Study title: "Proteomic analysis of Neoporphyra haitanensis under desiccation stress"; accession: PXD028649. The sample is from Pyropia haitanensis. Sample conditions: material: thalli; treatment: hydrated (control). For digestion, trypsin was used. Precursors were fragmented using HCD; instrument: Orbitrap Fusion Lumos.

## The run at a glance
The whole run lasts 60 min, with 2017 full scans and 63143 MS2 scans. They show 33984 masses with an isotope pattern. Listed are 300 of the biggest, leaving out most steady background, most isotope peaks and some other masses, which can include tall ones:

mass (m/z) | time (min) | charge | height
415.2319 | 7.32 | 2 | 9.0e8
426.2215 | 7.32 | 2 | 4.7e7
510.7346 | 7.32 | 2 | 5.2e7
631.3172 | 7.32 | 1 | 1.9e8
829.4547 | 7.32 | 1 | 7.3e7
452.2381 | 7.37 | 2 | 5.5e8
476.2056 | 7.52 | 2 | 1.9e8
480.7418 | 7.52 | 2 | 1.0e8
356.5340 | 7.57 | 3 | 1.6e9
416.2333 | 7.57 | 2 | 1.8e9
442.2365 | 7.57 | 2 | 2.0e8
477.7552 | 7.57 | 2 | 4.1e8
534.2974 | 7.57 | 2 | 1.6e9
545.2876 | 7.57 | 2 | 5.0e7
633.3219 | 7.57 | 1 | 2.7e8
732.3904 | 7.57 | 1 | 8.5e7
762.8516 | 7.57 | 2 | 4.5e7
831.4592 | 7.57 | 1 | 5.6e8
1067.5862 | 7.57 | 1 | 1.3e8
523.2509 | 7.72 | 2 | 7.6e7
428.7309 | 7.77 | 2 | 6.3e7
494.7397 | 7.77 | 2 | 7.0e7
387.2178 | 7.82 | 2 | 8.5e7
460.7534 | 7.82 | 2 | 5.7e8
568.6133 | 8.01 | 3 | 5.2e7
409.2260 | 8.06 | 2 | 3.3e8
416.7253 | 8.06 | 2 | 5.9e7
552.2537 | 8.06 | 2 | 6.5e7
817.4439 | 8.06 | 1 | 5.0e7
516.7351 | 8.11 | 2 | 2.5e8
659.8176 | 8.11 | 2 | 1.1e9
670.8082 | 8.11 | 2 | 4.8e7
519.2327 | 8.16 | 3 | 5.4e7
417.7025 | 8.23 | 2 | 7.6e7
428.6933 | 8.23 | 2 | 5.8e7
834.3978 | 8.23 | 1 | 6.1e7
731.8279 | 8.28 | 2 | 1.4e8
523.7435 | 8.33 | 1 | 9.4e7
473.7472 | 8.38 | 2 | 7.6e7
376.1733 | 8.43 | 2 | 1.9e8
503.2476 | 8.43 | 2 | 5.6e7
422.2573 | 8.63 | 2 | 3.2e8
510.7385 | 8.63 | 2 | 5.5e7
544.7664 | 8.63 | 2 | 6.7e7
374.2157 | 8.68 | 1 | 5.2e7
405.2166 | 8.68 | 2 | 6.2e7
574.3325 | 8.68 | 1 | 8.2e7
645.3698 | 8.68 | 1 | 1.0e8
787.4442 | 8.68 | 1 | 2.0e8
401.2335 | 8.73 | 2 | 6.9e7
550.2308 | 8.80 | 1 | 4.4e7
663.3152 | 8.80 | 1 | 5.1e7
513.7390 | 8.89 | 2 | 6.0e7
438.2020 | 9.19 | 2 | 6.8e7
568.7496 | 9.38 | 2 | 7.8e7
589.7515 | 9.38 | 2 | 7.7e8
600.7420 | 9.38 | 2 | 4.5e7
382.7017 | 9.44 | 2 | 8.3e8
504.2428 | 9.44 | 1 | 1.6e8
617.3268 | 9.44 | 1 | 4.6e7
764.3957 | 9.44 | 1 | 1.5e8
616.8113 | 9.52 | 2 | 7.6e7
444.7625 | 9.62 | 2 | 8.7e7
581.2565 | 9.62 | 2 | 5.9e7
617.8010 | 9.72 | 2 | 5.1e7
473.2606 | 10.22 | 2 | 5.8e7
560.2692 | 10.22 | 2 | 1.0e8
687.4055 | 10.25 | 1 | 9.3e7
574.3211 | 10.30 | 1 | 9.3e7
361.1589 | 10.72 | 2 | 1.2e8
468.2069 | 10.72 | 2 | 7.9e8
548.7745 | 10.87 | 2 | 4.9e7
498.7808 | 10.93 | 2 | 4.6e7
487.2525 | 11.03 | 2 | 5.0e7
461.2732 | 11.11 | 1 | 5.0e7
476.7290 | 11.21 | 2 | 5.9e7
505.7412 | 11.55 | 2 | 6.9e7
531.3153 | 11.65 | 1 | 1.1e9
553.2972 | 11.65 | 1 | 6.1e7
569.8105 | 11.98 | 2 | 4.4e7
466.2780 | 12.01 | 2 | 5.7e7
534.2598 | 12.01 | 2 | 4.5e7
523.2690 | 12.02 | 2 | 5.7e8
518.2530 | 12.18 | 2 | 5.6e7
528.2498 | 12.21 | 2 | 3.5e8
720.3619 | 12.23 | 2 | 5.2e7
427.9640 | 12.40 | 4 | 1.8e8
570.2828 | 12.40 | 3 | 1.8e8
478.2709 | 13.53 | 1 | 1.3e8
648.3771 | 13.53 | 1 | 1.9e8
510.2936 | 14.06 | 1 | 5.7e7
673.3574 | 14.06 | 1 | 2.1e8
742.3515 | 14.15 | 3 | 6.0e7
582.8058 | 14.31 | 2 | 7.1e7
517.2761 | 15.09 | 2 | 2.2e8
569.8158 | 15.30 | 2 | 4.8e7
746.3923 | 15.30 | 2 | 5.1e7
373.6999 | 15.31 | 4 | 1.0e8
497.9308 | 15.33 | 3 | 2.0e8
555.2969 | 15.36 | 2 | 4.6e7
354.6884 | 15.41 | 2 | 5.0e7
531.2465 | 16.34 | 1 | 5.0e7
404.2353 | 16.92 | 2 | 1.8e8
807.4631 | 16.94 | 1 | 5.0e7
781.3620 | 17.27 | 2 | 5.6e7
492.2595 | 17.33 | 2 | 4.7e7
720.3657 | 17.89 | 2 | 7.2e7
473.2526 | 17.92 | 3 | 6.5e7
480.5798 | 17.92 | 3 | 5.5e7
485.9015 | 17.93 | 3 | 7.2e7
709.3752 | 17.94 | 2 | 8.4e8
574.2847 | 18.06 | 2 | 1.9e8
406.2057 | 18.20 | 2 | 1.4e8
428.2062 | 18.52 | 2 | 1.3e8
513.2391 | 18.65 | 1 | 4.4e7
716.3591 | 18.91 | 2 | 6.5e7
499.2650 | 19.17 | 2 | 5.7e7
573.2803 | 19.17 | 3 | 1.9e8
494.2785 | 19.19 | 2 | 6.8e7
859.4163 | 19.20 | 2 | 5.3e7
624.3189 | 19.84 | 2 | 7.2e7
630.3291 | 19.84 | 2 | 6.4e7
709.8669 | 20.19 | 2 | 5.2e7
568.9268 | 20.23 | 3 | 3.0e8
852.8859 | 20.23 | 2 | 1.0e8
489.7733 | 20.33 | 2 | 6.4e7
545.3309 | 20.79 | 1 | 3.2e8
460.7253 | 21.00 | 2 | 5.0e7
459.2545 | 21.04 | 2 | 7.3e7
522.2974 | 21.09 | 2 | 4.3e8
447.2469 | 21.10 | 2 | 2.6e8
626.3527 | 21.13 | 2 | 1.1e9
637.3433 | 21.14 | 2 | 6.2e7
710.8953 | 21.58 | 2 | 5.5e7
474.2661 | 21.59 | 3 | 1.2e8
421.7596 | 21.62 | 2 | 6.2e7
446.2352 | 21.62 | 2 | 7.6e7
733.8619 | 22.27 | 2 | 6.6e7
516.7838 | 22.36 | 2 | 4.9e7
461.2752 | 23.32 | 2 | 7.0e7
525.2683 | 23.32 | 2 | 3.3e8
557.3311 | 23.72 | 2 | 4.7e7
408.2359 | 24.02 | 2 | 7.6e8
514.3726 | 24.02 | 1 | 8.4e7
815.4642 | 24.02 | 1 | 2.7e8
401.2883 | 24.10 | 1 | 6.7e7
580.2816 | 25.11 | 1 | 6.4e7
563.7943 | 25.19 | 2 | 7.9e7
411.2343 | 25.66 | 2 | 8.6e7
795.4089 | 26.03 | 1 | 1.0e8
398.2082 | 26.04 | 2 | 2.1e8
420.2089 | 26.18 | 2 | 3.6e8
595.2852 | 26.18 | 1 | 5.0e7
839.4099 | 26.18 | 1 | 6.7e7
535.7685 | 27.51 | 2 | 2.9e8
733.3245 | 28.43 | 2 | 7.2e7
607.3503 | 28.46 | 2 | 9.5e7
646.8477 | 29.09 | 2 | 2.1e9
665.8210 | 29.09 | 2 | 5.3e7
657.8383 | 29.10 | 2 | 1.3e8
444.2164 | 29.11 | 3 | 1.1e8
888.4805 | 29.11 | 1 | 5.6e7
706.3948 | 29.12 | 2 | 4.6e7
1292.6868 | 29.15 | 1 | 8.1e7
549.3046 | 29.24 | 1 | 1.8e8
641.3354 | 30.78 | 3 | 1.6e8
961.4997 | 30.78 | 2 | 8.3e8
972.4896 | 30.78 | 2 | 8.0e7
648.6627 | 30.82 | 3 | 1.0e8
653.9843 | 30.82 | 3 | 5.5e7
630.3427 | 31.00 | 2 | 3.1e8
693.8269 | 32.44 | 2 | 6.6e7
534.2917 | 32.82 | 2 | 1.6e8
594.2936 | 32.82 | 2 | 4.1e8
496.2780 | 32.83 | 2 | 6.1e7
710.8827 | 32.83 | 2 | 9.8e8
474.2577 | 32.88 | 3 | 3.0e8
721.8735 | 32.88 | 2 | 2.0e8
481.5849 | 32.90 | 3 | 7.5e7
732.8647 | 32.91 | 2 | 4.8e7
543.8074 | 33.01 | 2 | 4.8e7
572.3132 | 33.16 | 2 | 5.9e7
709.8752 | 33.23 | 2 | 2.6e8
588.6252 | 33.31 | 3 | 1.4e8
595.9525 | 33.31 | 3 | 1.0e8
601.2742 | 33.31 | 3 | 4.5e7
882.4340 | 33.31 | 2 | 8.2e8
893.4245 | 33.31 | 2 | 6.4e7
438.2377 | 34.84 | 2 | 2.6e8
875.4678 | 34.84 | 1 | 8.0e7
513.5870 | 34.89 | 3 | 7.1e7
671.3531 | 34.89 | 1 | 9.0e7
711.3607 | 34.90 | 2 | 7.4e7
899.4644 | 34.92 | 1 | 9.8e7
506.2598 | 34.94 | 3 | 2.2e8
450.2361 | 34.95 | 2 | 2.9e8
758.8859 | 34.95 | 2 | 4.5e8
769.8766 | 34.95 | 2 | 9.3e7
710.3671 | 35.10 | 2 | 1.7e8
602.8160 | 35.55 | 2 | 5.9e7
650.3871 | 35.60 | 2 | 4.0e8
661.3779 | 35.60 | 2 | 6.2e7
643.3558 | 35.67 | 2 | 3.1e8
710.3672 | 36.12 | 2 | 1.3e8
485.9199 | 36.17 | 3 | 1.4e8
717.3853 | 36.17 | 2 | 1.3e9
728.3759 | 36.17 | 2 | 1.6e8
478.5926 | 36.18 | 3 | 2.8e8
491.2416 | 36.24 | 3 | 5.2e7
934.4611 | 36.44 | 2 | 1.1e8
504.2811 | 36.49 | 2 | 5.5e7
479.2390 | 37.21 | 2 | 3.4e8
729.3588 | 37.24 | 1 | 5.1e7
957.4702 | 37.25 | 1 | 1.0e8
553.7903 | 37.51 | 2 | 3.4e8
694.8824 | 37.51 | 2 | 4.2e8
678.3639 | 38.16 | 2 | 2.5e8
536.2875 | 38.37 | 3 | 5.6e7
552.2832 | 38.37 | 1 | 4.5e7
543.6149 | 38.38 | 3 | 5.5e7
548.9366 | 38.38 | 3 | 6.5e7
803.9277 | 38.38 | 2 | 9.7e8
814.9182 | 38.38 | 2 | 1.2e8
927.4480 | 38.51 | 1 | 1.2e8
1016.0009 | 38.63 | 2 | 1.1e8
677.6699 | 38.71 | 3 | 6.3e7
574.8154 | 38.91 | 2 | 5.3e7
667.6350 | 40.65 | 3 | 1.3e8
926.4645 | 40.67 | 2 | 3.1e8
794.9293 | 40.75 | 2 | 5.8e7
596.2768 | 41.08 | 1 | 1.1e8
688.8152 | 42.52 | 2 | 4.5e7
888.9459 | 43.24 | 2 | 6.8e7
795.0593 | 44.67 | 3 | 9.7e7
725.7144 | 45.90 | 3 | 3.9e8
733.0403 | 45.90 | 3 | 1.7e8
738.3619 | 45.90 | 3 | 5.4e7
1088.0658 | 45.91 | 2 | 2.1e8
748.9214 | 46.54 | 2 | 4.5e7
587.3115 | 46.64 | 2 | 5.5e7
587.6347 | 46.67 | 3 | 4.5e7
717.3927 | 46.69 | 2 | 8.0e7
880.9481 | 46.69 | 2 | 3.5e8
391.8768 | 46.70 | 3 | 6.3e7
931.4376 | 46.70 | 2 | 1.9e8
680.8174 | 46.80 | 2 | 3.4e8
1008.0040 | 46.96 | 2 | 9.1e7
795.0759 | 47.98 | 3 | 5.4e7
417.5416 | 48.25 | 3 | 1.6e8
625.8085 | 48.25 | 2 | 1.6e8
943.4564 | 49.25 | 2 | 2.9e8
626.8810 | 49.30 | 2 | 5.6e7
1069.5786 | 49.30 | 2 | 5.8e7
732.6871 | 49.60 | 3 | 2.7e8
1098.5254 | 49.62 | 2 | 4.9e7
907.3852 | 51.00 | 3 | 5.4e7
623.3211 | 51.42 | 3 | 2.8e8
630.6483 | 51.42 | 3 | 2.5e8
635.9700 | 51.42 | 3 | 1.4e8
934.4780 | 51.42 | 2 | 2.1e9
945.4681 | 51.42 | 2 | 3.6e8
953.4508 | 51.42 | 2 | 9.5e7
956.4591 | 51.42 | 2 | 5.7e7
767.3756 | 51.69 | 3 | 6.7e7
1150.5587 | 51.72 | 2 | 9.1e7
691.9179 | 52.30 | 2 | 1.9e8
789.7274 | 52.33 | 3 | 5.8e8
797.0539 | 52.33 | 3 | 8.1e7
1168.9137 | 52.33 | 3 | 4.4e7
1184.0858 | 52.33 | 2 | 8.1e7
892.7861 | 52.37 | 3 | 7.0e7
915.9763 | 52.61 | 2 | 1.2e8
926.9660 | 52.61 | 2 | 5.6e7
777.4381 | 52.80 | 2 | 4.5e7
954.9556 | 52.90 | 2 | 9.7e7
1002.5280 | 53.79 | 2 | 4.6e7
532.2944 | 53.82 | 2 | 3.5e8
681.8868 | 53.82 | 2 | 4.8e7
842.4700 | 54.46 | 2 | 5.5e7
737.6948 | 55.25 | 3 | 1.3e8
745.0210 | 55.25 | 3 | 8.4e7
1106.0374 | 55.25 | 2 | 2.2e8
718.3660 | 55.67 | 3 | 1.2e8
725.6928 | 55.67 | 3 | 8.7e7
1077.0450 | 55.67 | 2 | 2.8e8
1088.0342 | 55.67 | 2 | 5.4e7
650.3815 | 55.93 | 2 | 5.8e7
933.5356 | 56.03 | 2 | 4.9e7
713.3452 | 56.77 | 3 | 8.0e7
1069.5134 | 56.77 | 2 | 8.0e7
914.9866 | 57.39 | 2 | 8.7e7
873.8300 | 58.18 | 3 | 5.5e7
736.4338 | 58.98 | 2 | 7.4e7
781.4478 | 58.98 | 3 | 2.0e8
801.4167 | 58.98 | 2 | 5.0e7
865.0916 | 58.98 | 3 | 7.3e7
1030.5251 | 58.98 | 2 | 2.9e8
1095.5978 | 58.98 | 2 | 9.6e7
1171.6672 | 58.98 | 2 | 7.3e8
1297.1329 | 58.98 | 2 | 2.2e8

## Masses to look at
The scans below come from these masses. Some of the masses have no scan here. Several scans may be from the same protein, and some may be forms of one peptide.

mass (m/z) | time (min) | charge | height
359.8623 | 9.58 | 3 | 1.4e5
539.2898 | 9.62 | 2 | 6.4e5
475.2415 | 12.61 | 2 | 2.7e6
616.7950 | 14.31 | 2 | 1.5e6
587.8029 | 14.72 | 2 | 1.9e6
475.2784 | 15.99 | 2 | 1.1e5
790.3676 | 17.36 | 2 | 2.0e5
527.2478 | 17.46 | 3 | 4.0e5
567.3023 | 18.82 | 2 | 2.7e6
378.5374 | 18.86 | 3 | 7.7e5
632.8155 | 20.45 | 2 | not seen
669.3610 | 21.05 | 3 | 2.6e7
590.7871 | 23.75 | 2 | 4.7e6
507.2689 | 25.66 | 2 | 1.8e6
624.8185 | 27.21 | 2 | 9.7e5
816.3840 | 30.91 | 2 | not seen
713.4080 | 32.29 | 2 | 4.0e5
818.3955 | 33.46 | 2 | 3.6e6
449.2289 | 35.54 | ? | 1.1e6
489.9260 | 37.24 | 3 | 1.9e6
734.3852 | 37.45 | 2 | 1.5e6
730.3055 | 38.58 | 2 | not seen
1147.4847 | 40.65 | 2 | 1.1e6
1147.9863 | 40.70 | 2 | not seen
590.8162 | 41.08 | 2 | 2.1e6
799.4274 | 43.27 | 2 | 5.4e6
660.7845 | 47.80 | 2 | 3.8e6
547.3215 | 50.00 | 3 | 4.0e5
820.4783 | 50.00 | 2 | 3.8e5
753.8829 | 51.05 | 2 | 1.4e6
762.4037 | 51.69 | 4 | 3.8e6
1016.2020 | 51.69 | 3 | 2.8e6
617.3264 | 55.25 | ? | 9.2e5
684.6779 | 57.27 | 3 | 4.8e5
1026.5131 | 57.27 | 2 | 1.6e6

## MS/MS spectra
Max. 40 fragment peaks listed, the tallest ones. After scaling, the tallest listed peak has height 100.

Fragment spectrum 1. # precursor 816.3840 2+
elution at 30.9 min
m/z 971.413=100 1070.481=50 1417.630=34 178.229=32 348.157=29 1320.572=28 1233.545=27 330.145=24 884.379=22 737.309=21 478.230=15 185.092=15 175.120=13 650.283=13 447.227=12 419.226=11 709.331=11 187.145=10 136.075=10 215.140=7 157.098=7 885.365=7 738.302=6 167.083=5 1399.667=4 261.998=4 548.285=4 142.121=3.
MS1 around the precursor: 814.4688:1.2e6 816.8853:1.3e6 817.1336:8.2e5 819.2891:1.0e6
Top candidate: ITPSYVSFSGDSTDR
P(correct): 0.99
From: Heat shock protein 70-5 (HSP70-5, V9VI70, Pyropia haitanensis)
What each peak is: 136.075 Y immonium, 157.098 int PS-CO, 167.083 int PS-H2O, 175.120 y(1), 185.092 int PS, 187.145 a(2), 215.140 b(2), 330.145 int PSY-H2O, 348.157 int PSY, 447.227 int PSYV, 478.230 y(4), 650.283 y(6), 737.309 y(7), 884.379 y(8), 971.413 y(9), 1070.481 y(10), 1233.545 y(11), 1320.572 y(12), 1417.630 y(13)

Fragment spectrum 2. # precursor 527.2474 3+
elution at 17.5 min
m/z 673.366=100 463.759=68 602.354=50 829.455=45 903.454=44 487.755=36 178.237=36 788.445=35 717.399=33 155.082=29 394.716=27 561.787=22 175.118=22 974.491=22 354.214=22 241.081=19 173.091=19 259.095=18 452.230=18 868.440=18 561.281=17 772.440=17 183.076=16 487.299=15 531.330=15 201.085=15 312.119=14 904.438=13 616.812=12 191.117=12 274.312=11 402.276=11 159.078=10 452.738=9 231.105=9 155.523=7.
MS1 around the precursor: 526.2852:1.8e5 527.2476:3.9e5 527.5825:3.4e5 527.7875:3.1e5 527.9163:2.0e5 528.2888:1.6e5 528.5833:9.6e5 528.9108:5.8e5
Top candidate: EAEEFADADAEVKR
P(correct): 0.99
From: Heat shock protein 70-5 (HSP70-5, V9VI70, Pyropia haitanensis)
What each peak is: 173.091 a(2), 175.118 y(1), 183.076 b(2)-H2O, 201.085 b(2), 312.119 b(3)-H2O, 394.716 y(7)²⁺, 402.276 y(3), 452.230 y(8)²⁺, 487.755 y(9)²⁺, 531.330 y(4), 561.281 y(10)²⁺, 561.787 y(10)²⁺ M+1, 602.354 y(5), 717.399 y(6), 903.454 y(8), 974.491 y(9)

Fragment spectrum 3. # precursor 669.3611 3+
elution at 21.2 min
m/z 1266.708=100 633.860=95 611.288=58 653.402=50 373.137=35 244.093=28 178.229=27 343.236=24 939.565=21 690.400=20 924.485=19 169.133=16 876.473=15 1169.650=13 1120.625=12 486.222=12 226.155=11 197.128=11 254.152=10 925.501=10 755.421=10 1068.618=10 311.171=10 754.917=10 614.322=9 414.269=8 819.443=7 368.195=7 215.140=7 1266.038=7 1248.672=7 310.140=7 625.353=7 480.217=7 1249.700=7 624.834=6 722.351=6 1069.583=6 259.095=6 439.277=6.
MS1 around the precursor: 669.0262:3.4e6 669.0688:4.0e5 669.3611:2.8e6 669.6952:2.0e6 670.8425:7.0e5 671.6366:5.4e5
Top candidate: GPVNDELPTEATKPAAAPVK as its M+1 isotope
P(correct): 0.85
From: Uncharacterized protein (I4F81_000051, A0ACC3BIS4, Pyropia yezoensis)
What each peak is: 226.155 a(3), 254.152 b(3), 343.236 y(3), 368.195 b(4), 414.269 y(4), 653.402 y(7), 819.443 y(16)²⁺, 876.473 y(17)²⁺

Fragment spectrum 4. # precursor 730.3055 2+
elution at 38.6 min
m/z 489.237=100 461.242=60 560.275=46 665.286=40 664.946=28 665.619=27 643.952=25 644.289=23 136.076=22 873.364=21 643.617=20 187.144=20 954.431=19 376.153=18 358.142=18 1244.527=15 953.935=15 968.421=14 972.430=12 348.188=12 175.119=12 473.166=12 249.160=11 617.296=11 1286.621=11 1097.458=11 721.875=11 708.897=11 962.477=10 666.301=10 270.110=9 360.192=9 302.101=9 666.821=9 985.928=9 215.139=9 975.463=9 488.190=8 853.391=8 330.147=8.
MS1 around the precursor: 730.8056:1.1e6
Top candidate: N[+0.9840]GEWVTEAVSHDD
P(correct): 0.80
From: Uncharacterized protein (I4F81_000051, A0ACC3BIS4, Pyropia yezoensis), if the peptide is right
What each peak is: 302.101 b(3), 473.166 y(4), 644.289 y(11)²⁺, 873.364 y(8), 954.431 y(9)-H2O, 972.430 y(9)

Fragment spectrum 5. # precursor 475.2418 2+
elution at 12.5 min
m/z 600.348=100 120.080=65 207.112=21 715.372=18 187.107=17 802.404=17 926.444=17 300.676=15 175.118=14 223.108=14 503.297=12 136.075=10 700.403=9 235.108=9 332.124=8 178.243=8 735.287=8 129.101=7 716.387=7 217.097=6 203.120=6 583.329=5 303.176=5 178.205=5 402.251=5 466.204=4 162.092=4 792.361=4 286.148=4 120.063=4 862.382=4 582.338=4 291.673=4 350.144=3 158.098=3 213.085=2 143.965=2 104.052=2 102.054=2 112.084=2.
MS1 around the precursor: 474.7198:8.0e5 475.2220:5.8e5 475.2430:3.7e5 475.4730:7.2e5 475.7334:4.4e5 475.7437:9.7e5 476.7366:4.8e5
Top candidate: FSDPTVQR
P(correct): 0.99
From: Heat shock protein 70-5 (HSP70-5, V9VI70, Pyropia haitanensis)
What each peak is: 120.080 F immonium, 175.118 y(1), 207.112 a(2), 213.085 int DP, 217.097 b(2)-H2O, 235.108 b(2), 286.148 y(2)-NH3, 291.673 y(5)-H2O²⁺, 300.676 y(5)²⁺, 303.176 y(2), 332.124 b(3)-H2O, 402.251 y(3), 503.297 y(4), 582.338 y(5)-H2O, 583.329 y(5)-NH3, 600.348 y(5), 715.372 y(6), 802.404 y(7)

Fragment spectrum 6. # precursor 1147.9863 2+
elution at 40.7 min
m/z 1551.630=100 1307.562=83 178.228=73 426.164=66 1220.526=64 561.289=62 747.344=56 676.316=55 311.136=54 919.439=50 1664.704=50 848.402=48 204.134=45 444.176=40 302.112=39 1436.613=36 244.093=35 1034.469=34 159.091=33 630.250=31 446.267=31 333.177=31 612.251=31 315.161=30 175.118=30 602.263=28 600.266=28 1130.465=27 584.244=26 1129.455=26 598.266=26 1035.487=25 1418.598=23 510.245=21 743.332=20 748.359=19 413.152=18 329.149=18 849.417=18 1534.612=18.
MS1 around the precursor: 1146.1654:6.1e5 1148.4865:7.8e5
Top candidate: EAQDWLDESGEDATADDLEGK as its M+1 isotope
P(correct): 0.99
From: Heat shock protein 70-5 (HSP70-5, V9VI70, Pyropia haitanensis)
What each peak is: 159.091 W immonium, 204.134 y(2), 244.093 int QD, 302.112 int DW, 311.136 b(3)-H2O, 315.161 y(3)-H2O, 329.149 b(3), 333.177 y(3), 426.164 b(4)-H2O, 444.176 b(4), 446.267 y(4), 561.289 y(5), 602.263 y(12)-NH3²⁺, 612.251 b(5)-H2O, 630.250 b(5), 676.316 y(6), 743.332 b(6), 747.344 y(7), 848.402 y(8), 919.439 y(9), 1034.469 y(10), 1220.526 y(12), 1307.562 y(13), 1418.598 y(14)-H2O, 1436.613 y(14), 1534.612 y(15)-NH3, 1551.630 y(15), 1664.704 y(16)

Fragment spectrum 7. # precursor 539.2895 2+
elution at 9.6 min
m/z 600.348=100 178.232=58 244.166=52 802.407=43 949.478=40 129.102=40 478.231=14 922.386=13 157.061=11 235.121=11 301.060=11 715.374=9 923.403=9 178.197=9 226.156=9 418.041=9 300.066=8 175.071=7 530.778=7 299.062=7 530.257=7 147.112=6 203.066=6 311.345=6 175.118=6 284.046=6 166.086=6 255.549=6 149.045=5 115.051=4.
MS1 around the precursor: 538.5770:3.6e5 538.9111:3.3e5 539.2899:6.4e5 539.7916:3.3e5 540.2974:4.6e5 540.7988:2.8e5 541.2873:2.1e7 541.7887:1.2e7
Compared with scan 5, this peptide measures about 128.10 Da heavier. Recurring here: scan 5's y(1), y(5), y(6) and y(7).
Top candidate: KFSDPTVQR
P(correct): 0.99
From: Heat shock protein 70-5 (HSP70-5, V9VI70, Pyropia haitanensis)
What each peak is: 175.071 int SD-CO, 175.118 y(1), 203.066 int SD, 478.231 b(4), 530.778 prec-NH3²⁺, 600.348 y(5), 715.374 y(6), 802.407 y(7), 949.478 y(8)

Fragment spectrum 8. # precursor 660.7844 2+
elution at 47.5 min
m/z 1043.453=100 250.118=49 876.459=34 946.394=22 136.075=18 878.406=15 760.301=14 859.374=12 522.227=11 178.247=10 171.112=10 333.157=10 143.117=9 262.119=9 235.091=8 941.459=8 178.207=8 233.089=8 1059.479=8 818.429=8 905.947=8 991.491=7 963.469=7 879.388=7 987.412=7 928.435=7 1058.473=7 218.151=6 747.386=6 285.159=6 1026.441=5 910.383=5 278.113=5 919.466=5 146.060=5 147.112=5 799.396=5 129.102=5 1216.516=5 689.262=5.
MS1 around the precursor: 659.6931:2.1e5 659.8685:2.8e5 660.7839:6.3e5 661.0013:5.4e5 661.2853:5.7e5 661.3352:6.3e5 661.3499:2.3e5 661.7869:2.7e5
Top candidate: none found

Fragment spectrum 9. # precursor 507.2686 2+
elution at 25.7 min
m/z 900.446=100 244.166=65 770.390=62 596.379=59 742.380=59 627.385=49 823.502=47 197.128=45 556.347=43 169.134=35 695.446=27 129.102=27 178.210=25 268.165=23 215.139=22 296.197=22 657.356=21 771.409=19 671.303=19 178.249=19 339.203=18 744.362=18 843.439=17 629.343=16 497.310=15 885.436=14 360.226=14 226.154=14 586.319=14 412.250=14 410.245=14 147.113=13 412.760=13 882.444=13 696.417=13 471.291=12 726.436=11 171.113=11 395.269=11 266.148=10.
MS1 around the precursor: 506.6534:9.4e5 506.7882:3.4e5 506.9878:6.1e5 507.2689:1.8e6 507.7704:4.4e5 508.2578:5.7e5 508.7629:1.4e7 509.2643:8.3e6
Top candidate: IGVDYTVPK plus a sodium ion in place of a proton (+21.982 Da), site not determined
P(correct): 0.90
From: Uncharacterized protein (I4F81_008086, A0ACC3C6E2, Pyropia yezoensis)
What each peak is: 129.102 y(1)-H2O, 147.113 y(1), 171.113 b(2), 226.154 y(2)-H2O, 244.166 y(2), 671.303 b(6), 744.362 y(6), 882.444 y(8)-H2O, 900.446 y(8)

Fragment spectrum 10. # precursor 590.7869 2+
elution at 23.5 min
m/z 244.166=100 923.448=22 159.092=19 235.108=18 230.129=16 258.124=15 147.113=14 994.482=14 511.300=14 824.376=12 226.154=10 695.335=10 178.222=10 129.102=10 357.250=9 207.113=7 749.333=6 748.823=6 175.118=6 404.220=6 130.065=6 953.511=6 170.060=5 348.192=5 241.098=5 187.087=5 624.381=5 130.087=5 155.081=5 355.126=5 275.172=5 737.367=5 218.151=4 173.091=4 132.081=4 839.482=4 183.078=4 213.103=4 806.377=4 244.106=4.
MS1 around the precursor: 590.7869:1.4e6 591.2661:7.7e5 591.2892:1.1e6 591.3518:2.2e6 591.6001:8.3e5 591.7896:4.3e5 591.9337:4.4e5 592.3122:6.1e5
Top candidate: WAVEYQEGAK
P(correct): 0.99
From: Uncharacterized protein (I4F81_000051, A0ACC3BIS4, Pyropia yezoensis)
What each peak is: 129.102 y(1)-H2O, 130.087 y(1)-NH3, 147.113 y(1), 159.092 W immonium, 218.151 y(2), 230.129 a(2), 258.124 b(2), 275.172 y(3), 404.220 y(4), 695.335 y(6), 806.377 y(7)-H2O, 824.376 y(7), 923.448 y(8), 994.482 y(9)

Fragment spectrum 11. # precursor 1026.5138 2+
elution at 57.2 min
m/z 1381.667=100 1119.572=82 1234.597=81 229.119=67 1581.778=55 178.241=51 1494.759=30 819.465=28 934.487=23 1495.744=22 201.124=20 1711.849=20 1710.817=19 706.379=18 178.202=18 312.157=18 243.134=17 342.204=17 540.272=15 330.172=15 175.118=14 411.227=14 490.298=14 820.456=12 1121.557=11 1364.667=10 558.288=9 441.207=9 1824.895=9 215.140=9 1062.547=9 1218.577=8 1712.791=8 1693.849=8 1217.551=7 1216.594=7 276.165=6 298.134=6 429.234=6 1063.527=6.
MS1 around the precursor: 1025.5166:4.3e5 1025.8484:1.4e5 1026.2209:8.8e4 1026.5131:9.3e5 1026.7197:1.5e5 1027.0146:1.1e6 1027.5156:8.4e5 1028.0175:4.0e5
Top candidate: VEIESLFDGQDLSETLTR
P(correct): 0.99
From: Heat shock protein 70-5 (HSP70-5, V9VI70, Pyropia haitanensis)
What each peak is: 175.118 y(1), 201.124 a(2), 215.140 int TL, 229.119 b(2), 243.134 int EI, 276.165 y(2), 342.204 b(3), 490.298 y(4), 540.272 b(5)-H2O, 558.288 b(5), 706.379 y(6), 819.465 y(7), 934.487 y(8), 1062.547 y(9), 1119.572 y(10), 1216.594 y(11)-H2O, 1217.551 y(11)-NH3, 1234.597 y(11), 1381.667 y(12), 1494.759 y(13), 1581.778 y(14), 1710.817 y(15)

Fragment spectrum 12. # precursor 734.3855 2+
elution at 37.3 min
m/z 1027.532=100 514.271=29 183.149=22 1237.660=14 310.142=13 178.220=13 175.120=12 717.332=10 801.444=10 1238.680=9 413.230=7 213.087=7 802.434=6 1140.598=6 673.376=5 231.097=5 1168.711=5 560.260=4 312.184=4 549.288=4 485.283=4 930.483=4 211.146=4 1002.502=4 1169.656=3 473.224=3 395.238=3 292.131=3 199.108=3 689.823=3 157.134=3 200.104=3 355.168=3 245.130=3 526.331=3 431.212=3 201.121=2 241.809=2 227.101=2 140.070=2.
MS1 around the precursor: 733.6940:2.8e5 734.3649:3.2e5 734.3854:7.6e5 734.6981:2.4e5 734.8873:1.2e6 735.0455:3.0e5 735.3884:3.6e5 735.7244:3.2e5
Top candidate: ETPIPEQFLTHR
P(correct): 0.99
From: Uncharacterized protein (I4F81_000051, A0ACC3BIS4, Pyropia yezoensis)
What each peak is: 175.120 y(1), 183.149 int PI-CO, 199.108 int TP, 211.146 int PI, 213.087 b(2)-H2O, 227.101 int PE, 231.097 b(2), 310.142 b(3)-H2O, 413.230 y(3), 514.271 y(8)²⁺, 673.376 y(5), 801.444 y(6), 930.483 y(7), 1027.532 y(8), 1140.598 y(9), 1237.660 y(10)

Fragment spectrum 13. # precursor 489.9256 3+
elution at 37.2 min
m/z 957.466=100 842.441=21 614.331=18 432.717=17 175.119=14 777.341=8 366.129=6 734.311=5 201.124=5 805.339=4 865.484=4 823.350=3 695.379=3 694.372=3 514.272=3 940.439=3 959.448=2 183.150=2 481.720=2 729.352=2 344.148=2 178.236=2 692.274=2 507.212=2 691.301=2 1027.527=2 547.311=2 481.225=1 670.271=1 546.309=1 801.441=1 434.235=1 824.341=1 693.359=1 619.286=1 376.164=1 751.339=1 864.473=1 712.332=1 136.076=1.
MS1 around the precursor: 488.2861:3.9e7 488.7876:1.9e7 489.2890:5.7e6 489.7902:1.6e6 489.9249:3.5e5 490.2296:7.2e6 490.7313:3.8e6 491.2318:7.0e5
Same neutral mass as scan 12, in a different charge state and at about the same time. The peaks in common include that scan's y(1), y(6), y(8) and y(8)²⁺.
Top candidate: ETPIPEQFLTHR
P(correct): 0.90
From: Uncharacterized protein (I4F81_000051, A0ACC3BIS4, Pyropia yezoensis)
What each peak is: 175.119 y(1), 514.272 y(8)²⁺, 801.441 y(6), 1027.527 y(8)

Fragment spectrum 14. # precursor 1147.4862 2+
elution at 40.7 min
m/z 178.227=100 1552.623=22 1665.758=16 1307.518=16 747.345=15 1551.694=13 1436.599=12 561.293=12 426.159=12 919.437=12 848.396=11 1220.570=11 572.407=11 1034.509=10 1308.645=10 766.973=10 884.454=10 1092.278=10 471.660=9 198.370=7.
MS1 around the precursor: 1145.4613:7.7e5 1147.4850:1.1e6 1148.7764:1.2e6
Top candidate: EAQDWLDESGEDATADDLEGK
P(correct): 0.90
From: Heat shock protein 70-5 (HSP70-5, V9VI70, Pyropia haitanensis)
What each peak is: 426.159 b(4)-H2O, 561.293 y(5), 747.345 y(7), 848.396 y(8), 919.437 y(9), 1436.599 y(14)

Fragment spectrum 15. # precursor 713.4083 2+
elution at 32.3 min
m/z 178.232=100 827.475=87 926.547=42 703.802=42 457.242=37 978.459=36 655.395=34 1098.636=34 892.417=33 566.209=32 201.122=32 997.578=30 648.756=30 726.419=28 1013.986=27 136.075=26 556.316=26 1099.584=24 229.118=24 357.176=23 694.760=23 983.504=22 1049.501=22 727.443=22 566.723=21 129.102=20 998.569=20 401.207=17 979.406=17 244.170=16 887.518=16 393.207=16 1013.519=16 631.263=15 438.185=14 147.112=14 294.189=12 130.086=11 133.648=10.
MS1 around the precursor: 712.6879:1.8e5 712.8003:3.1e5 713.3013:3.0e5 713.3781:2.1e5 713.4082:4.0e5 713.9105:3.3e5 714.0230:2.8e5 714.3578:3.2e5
Top candidate: EVVTAVTAVVPANR
P(correct): 0.99
From: Uncharacterized protein (I4F81_003338, A0ACC3BSN6, Pyropia yezoensis)
What each peak is: 201.122 a(2), 229.118 b(2), 556.316 y(5), 655.395 y(6), 726.419 y(7), 827.475 y(8), 926.547 y(9), 997.578 y(10), 1098.636 y(11)

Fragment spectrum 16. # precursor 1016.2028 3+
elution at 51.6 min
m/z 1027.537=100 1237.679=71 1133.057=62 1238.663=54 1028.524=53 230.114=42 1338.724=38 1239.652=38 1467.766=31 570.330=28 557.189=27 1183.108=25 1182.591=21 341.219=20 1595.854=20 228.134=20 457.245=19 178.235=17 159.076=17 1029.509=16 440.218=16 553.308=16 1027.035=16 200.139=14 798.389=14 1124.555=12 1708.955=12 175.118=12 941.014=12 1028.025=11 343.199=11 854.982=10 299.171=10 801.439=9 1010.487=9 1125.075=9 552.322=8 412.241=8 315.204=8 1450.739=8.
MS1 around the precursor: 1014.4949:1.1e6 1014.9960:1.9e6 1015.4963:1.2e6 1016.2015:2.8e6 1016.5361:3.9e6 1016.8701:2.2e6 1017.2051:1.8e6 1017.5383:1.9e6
Relative to scan 12, this peptide measures about 1578.83 Da heavier. The peaks in common include scan 12's y(1), y(6), y(8) and y(10).
Top candidate: SAAINIIVPDGDGDIKETPIPEQFLTHR
P(correct): 0.99
From: Uncharacterized protein (I4F81_000051, A0ACC3BIS4, Pyropia yezoensis)
What each peak is: 159.076 b(2), 175.118 y(1), 200.139 int IN-CO, 228.134 int IN, 230.114 b(3), 299.171 int AIN, 315.204 a(4), 341.219 int INI, 343.199 b(4), 440.218 b(5)-NH3, 457.245 b(5), 552.322 b(6)-H2O, 553.308 b(6)-NH3, 557.189 int PDGDGD, 570.330 b(6), 801.439 y(6), 854.982 y(14)²⁺, 941.014 y(16)²⁺, 1010.487 y(8)-NH3, 1027.035 y(18)²⁺, 1027.537 y(8), 1124.555 y(20)-NH3²⁺, 1133.057 y(20)²⁺, 1182.591 y(21)²⁺, 1237.679 y(10), 1338.724 y(11), 1450.739 y(12)-NH3, 1467.766 y(12), 1595.854 y(13), 1708.955 y(14)

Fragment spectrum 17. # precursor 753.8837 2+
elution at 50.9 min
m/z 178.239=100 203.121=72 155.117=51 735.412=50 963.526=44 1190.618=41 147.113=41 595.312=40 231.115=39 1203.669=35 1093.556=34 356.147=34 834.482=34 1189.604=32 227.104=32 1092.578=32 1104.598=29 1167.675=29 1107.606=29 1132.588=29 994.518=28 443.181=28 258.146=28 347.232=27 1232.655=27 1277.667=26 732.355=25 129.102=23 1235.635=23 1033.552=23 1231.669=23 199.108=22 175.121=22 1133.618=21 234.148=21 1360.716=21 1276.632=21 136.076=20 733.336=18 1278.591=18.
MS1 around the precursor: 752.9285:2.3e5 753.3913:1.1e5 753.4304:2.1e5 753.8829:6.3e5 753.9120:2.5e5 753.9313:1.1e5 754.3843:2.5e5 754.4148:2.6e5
Top candidate: VMSPEEVSAMVLSK
P(correct): 0.99
From: Heat shock protein 70-5 (HSP70-5, V9VI70, Pyropia haitanensis)
What each peak is: 129.102 y(1)-H2O, 147.113 y(1), 203.121 a(2), 231.115 b(2), 234.148 y(2), 258.146 int VSA, 347.232 y(3), 356.147 int PEE, 443.181 int SPEE, 595.312 y(11)²⁺, 735.412 y(7), 834.482 y(8), 963.526 y(9), 1092.578 y(10), 1189.604 y(11), 1276.632 y(12)

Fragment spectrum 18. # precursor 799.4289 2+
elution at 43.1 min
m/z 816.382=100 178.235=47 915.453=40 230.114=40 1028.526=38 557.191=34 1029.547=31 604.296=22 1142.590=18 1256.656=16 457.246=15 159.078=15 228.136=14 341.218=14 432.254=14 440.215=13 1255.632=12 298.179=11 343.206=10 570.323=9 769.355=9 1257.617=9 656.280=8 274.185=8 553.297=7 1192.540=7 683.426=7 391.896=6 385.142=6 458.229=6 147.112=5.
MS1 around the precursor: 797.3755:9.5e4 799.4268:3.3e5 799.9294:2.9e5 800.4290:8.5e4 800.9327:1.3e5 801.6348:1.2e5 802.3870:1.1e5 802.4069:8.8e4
Against scan 16, this peptide measures about 1448.74 Da lighter. Shared peaks include that scan's b(2), b(3), b(4), b(5) and b(6). Moved by the same mass, divided by the ion's charge: that scan's y(13) to 147.112 (y(1) here), y(21)²⁺ to 458.229 (y(9)²⁺ here).
Top candidate: SAAINIIVPDGDGDIK
P(correct): 0.99
From: Uncharacterized protein (I4F81_000051, A0ACC3BIS4, Pyropia yezoensis)
What each peak is: 147.112 y(1), 159.078 b(2), 228.136 int IN, 230.114 b(3), 341.218 int INI, 343.206 b(4), 432.254 y(4), 440.215 b(5)-NH3, 457.246 b(5), 458.229 y(9)²⁺, 553.297 b(6)-NH3, 557.191 int PDGDGD, 570.323 b(6), 604.296 y(6), 683.426 b(7), 816.382 y(8), 915.453 y(9), 1028.526 y(10), 1255.632 y(12)

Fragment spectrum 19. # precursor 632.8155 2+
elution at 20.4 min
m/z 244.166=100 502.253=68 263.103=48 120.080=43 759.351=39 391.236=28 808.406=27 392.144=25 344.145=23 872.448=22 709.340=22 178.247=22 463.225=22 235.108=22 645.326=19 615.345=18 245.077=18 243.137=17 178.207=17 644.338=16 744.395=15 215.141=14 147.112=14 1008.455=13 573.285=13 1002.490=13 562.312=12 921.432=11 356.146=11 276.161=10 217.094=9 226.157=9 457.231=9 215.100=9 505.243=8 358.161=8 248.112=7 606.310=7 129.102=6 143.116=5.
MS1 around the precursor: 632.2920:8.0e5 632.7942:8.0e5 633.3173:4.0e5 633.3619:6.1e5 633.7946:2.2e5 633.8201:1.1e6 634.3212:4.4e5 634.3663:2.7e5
Top candidate: VDEIVM[+15.9949]VGGSSR
P(correct): 0.90
From: Heat shock protein 70-5 (HSP70-5, V9VI70, Pyropia haitanensis)
What each peak is: 215.100 b(2), 344.145 b(3), 457.231 b(4), 463.225 y(5), 709.340 y(7), 808.406 y(8)

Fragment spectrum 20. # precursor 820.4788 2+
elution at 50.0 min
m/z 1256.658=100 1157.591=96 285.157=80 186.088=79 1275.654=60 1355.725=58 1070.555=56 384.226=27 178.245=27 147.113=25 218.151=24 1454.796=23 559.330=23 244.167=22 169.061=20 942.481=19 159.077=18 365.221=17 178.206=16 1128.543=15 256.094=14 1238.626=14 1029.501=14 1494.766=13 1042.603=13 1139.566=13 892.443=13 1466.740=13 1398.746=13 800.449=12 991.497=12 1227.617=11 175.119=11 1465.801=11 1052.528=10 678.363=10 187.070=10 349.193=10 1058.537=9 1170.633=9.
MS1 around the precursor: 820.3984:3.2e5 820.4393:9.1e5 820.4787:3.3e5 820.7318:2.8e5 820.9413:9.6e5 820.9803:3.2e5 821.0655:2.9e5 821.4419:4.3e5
Top candidate: LKDLQEIIQPIMAK
P(correct): 0.90
From: Heat shock protein 70-5 (HSP70-5, V9VI70, Pyropia haitanensis)
What each peak is: 147.113 y(1), 218.151 y(2), 349.193 y(3), 559.330 y(5), 1042.603 y(9), 1398.746 y(12)

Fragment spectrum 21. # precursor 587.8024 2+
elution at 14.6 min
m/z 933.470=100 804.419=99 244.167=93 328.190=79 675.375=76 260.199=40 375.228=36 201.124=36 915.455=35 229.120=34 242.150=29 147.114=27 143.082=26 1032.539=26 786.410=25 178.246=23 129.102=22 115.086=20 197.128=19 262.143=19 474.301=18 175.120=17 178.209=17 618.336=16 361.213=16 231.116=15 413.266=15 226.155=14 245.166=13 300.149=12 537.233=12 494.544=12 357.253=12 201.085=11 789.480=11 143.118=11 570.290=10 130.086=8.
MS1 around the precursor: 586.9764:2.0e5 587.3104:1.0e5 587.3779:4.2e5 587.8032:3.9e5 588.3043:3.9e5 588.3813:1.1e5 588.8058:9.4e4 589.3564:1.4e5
Top candidate: AAVEEGGSLVDK
P(correct): 0.99
From: Heat shock protein 70-5 (HSP70-5, V9VI70, Pyropia haitanensis)
What each peak is: 115.086 a(2), 129.102 y(1)-H2O, 130.086 y(1)-NH3, 143.082 b(2), 147.114 y(1), 201.124 int SL, 229.120 int VE, 242.150 b(3), 262.143 y(2), 328.190 int LVD, 361.213 y(3), 474.301 y(4), 618.336 y(6), 675.375 y(7), 786.410 y(8)-H2O, 804.419 y(8), 915.455 y(9)-H2O, 933.470 y(9), 1032.539 y(10)

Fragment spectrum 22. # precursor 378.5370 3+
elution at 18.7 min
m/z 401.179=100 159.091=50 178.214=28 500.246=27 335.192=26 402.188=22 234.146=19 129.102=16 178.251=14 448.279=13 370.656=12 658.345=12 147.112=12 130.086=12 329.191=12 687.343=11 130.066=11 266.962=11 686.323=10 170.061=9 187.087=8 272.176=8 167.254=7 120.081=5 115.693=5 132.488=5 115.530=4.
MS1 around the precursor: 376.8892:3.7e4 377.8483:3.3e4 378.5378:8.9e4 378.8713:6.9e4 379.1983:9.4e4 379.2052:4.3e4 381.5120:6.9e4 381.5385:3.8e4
Top candidate: REDVWITSK
P(correct): 0.99
From: Uncharacterized protein (I4F81_012608, A0ACC3CJK3, Pyropia yezoensis)
What each peak is: 129.102 y(1)-H2O, 130.086 y(1)-NH3, 147.112 y(1), 159.091 y(3)-H2O²⁺, 234.146 y(2), 335.192 y(3), 401.179 b(3), 448.279 y(4), 500.246 b(4), 686.323 b(5)

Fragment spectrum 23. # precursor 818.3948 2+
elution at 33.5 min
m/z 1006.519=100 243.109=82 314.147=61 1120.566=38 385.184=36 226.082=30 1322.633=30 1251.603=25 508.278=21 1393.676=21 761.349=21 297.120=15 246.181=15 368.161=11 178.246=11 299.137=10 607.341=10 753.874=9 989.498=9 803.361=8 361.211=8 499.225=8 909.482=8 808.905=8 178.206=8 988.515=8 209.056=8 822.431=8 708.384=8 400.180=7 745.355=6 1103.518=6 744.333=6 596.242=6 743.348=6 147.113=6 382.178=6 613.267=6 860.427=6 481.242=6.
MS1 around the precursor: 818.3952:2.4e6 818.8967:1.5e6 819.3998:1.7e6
Top candidate: NQAAMNPSNTVFDVK
P(correct): 0.99
From: a variant or close relative of Heat shock protein 70-5 (HSP70-5, V9VI70, Pyropia haitanensis)
What each peak is: 147.113 y(1), 226.082 b(2)-NH3, 243.109 b(2), 246.181 y(2), 297.120 b(3)-NH3, 299.137 int NPS, 314.147 b(3), 361.211 y(3), 368.161 b(4)-NH3, 385.184 b(4), 400.180 int PSNT, 508.278 y(4), 607.341 y(5), 708.384 y(6), 822.431 y(7), 909.482 y(8), 988.515 y(9)-H2O, 989.498 y(9)-NH3, 1006.519 y(9), 1103.518 y(10)-NH3, 1120.566 y(10), 1251.603 y(11), 1322.633 y(12), 1393.676 y(13)

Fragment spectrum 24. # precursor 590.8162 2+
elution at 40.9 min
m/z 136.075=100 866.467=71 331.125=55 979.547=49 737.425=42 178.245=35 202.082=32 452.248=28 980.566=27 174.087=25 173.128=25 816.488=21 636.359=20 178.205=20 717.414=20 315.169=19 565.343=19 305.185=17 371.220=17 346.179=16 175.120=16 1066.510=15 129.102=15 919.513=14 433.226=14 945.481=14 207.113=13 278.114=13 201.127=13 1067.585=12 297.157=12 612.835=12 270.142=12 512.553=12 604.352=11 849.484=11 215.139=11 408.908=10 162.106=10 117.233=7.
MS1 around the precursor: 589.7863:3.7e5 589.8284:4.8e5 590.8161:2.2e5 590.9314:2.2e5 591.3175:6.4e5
Top candidate: NSLETAIFSAK
P(correct): 0.99
From: Heat shock protein 70-5 (HSP70-5, V9VI70, Pyropia haitanensis)
What each peak is: 129.102 y(1)-H2O, 174.087 a(2), 201.127 y(2)-NH3, 202.082 b(2), 297.157 b(3)-H2O, 305.185 y(3), 315.169 b(3), 452.248 y(4), 565.343 y(5), 636.359 y(6), 737.425 y(7), 866.467 y(8), 945.481 b(9)-H2O, 979.547 y(9)

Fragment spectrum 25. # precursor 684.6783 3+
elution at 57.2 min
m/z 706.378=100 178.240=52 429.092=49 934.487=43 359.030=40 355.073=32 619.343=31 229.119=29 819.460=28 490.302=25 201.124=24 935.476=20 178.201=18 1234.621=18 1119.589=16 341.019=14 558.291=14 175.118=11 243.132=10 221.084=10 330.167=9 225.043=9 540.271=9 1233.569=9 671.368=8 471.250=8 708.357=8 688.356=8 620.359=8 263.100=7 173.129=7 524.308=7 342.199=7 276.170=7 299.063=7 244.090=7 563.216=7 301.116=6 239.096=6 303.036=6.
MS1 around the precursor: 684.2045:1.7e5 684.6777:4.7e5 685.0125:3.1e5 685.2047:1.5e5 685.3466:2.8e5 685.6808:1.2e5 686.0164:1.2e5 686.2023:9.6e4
The same neutral mass as scan 11, at another charge and at about the same time. The peaks in common include that scan's b(2), b(3), y(1), y(2), y(4), y(6), y(7) and y(8).
Top candidate: VEIESLFDGQDLSETLTR
P(correct): 0.99
From: Heat shock protein 70-5 (HSP70-5, V9VI70, Pyropia haitanensis)
What each peak is: 175.118 y(1), 201.124 a(2), 229.119 b(2), 276.170 y(2), 301.116 int DGQ, 330.167 int IES, 342.199 b(3), 471.250 b(4), 490.302 y(4), 540.271 b(5)-H2O, 619.343 y(5), 671.368 b(6), 688.356 y(6)-H2O, 706.378 y(6), 819.460 y(7), 934.487 y(8), 1233.569 b(11)

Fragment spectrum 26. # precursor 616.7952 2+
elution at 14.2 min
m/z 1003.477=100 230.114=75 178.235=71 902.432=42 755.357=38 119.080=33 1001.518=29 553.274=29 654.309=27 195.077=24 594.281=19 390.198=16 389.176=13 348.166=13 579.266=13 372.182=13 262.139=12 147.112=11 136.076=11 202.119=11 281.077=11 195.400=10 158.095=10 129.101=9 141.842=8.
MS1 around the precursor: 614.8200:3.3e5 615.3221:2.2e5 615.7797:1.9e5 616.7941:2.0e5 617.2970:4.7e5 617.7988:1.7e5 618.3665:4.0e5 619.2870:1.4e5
Top candidate: TQTFTTYQDK
P(correct): 0.99
From: Heat shock protein 70-5 (HSP70-5, V9VI70, Pyropia haitanensis)
What each peak is: 129.101 y(1)-H2O, 136.076 Y immonium, 147.112 y(1), 202.119 a(2), 230.114 b(2), 262.139 y(2), 390.198 y(3), 654.309 y(5), 755.357 y(6), 902.432 y(7), 1003.477 y(8)

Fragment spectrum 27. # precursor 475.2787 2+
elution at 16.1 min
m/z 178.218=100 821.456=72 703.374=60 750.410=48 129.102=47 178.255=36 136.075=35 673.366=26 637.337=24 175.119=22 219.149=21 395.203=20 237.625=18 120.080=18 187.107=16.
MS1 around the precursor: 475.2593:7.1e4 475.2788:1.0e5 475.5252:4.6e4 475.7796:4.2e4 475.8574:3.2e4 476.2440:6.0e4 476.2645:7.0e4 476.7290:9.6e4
Top candidate: KALELGYR
P(correct): 0.99
From: Uncharacterized protein (I4F81_012608, A0ACC3CJK3, Pyropia yezoensis)
What each peak is: 136.075 Y immonium, 175.119 y(1), 395.203 y(3), 637.337 y(5), 750.410 y(6), 821.456 y(7)

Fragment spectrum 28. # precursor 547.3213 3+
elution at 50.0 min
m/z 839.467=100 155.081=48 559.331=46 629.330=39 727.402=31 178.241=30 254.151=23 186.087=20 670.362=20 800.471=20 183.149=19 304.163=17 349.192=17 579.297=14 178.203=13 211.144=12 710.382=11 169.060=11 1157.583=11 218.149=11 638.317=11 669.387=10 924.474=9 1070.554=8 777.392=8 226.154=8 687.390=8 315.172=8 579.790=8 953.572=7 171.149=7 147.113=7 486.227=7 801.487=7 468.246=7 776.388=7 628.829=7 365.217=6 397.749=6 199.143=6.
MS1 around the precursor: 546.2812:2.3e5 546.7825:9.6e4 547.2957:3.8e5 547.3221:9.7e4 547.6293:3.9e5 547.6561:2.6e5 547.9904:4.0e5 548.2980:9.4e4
The same neutral mass as scan 20, at another charge and at about the same time. Recurring here: scan 20's y(1), y(2), y(3) and y(5).
Top candidate: LKDLQEIIQPIMAK
P(correct): 0.99
From: Heat shock protein 70-5 (HSP70-5, V9VI70, Pyropia haitanensis)
What each peak is: 147.113 y(1), 218.149 y(2), 349.192 y(3), 559.331 y(5), 670.362 y(6)-NH3, 687.390 y(6), 710.382 b(6)-NH3, 727.402 b(6), 800.471 y(7), 953.572 b(8)

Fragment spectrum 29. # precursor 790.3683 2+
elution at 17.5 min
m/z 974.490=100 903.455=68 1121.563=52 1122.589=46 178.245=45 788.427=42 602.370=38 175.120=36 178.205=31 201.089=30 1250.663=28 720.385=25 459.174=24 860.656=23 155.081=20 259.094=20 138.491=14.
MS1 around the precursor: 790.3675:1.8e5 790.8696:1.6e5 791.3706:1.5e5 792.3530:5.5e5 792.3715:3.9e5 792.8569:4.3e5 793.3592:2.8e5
The same neutral mass as scan 2, in a different charge state and at about the same time. Shared peaks include that scan's b(2), y(1), y(8) and y(9).
Top candidate: EAEEFADADAEVKR
P(correct): 0.99
From: Heat shock protein 70-5 (HSP70-5, V9VI70, Pyropia haitanensis)
What each peak is: 175.120 y(1), 201.089 b(2), 259.094 int EE, 459.174 b(4), 602.370 y(5), 788.427 y(7), 903.455 y(8), 974.490 y(9), 1121.563 y(10)

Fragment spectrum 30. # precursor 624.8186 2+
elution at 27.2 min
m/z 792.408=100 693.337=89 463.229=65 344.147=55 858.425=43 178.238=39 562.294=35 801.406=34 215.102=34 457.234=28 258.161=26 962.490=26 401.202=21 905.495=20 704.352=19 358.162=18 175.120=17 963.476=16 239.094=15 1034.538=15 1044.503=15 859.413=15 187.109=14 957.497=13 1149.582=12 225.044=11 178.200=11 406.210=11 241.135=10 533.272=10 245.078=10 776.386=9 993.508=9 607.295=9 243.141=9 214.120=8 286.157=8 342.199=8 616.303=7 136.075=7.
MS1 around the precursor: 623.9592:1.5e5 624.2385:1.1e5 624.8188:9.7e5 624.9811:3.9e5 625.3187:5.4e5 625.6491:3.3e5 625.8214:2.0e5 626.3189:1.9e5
Relative to scan 19, the neutral mass is about 15.99 Da lighter. The peaks in common include scan 19's b(2), b(3), b(4) and y(5). Shifted by that mass: scan 19's y(7) to 693.337, y(8) to 792.408.
Top candidate: VDEIVMVGGSSR
P(correct): 0.99
From: Heat shock protein 70-5 (HSP70-5, V9VI70, Pyropia haitanensis)
What each peak is: 175.120 y(1), 187.109 a(2), 214.120 int VGG, 215.102 b(2), 245.078 int DE, 344.147 b(3), 358.162 int DEI, 406.210 y(4), 457.234 b(4), 463.229 y(5), 562.294 y(6), 616.303 prec-NH3²⁺, 693.337 y(7), 792.408 y(8), 905.495 y(9), 1034.538 y(10)

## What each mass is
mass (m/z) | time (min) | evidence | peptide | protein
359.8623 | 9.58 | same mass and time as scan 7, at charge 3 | KFSDPTVQR | HSP70-5
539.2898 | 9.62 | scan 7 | KFSDPTVQR | HSP70-5
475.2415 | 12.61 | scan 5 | FSDPTVQR | HSP70-5
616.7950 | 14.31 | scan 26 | TQTFTTYQDK | HSP70-5
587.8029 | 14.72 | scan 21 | AAVEEGGSLVDK | HSP70-5
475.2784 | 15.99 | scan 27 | KALELGYR | Uncharacterized protein (A0ACC3CJK3)
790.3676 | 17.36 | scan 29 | EAEEFADADAEVKR | HSP70-5
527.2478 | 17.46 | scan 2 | EAEEFADADAEVKR | HSP70-5
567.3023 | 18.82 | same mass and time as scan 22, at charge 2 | REDVWITSK | Uncharacterized protein (A0ACC3CJK3)
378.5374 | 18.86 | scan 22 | REDVWITSK | Uncharacterized protein (A0ACC3CJK3)
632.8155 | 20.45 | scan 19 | VDEIVM[+15.9949]VGGSSR | HSP70-5
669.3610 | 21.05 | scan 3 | GPVNDELPTEATKPAAAPVK as its M+1 isotope | Uncharacterized protein (A0ACC3BIS4)
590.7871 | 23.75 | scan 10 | WAVEYQEGAK | Uncharacterized protein (A0ACC3BIS4)
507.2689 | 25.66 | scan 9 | IGVDYTVPK and a sodium ion in place of a proton (+21.982 Da), position not fixed by the fragments | Uncharacterized protein (A0ACC3C6E2)
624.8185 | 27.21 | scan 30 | VDEIVMVGGSSR | HSP70-5
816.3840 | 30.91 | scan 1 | ITPSYVSFSGDSTDR | HSP70-5
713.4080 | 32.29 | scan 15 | EVVTAVTAVVPANR | Uncharacterized protein (A0ACC3BSN6)
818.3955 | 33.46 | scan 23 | NQAAMNPSNTVFDVK | a variant or close relative of HSP70-5
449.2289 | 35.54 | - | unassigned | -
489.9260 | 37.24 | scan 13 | ETPIPEQFLTHR | Uncharacterized protein (A0ACC3BIS4)
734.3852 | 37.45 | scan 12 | ETPIPEQFLTHR | Uncharacterized protein (A0ACC3BIS4)
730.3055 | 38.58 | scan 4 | N[+0.9840]GEWVTEAVSHDD (uncertain) | Uncharacterized protein (A0ACC3BIS4), if the peptide is right
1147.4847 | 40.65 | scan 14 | EAQDWLDESGEDATADDLEGK | HSP70-5
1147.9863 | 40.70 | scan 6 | EAQDWLDESGEDATADDLEGK as its M+1 isotope | HSP70-5
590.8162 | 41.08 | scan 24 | NSLETAIFSAK | HSP70-5
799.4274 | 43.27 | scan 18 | SAAINIIVPDGDGDIK | Uncharacterized protein (A0ACC3BIS4)
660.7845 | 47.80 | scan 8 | unassigned | -
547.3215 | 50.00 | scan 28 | LKDLQEIIQPIMAK | HSP70-5
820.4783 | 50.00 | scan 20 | LKDLQEIIQPIMAK | HSP70-5
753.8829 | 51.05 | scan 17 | VMSPEEVSAMVLSK | HSP70-5
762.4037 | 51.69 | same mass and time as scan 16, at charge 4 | SAAINIIVPDGDGDIKETPIPEQFLTHR | Uncharacterized protein (A0ACC3BIS4)
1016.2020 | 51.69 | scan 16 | SAAINIIVPDGDGDIKETPIPEQFLTHR | Uncharacterized protein (A0ACC3BIS4)
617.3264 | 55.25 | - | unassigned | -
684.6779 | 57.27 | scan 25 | VEIESLFDGQDLSETLTR | HSP70-5
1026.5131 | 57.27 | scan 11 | VEIESLFDGQDLSETLTR | HSP70-5

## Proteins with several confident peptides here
- Scans 1, 2, 5, 6, 7, 11, 14, 17, 19, 20, 21, 23, 24, 25, 26, 28, 29 and 30: 13 peptides of Heat shock protein 70-5 (HSP70-5, V9VI70, Pyropia haitanensis) or of its close relatives.
- Scans 3, 10, 12, 13, 16 and 18: 5 peptides of Uncharacterized protein (I4F81_000051, A0ACC3BIS4, Pyropia yezoensis). These scans cover residues 57-76, 98-107 and 204-231 of its 245 residues. Scan 4 may belong here too.
- Scans 22 and 27: 2 peptides of Uncharacterized protein (I4F81_012608, A0ACC3CJK3, Pyropia yezoensis). These scans cover residues 36-43 and 74-82 of its 311 residues.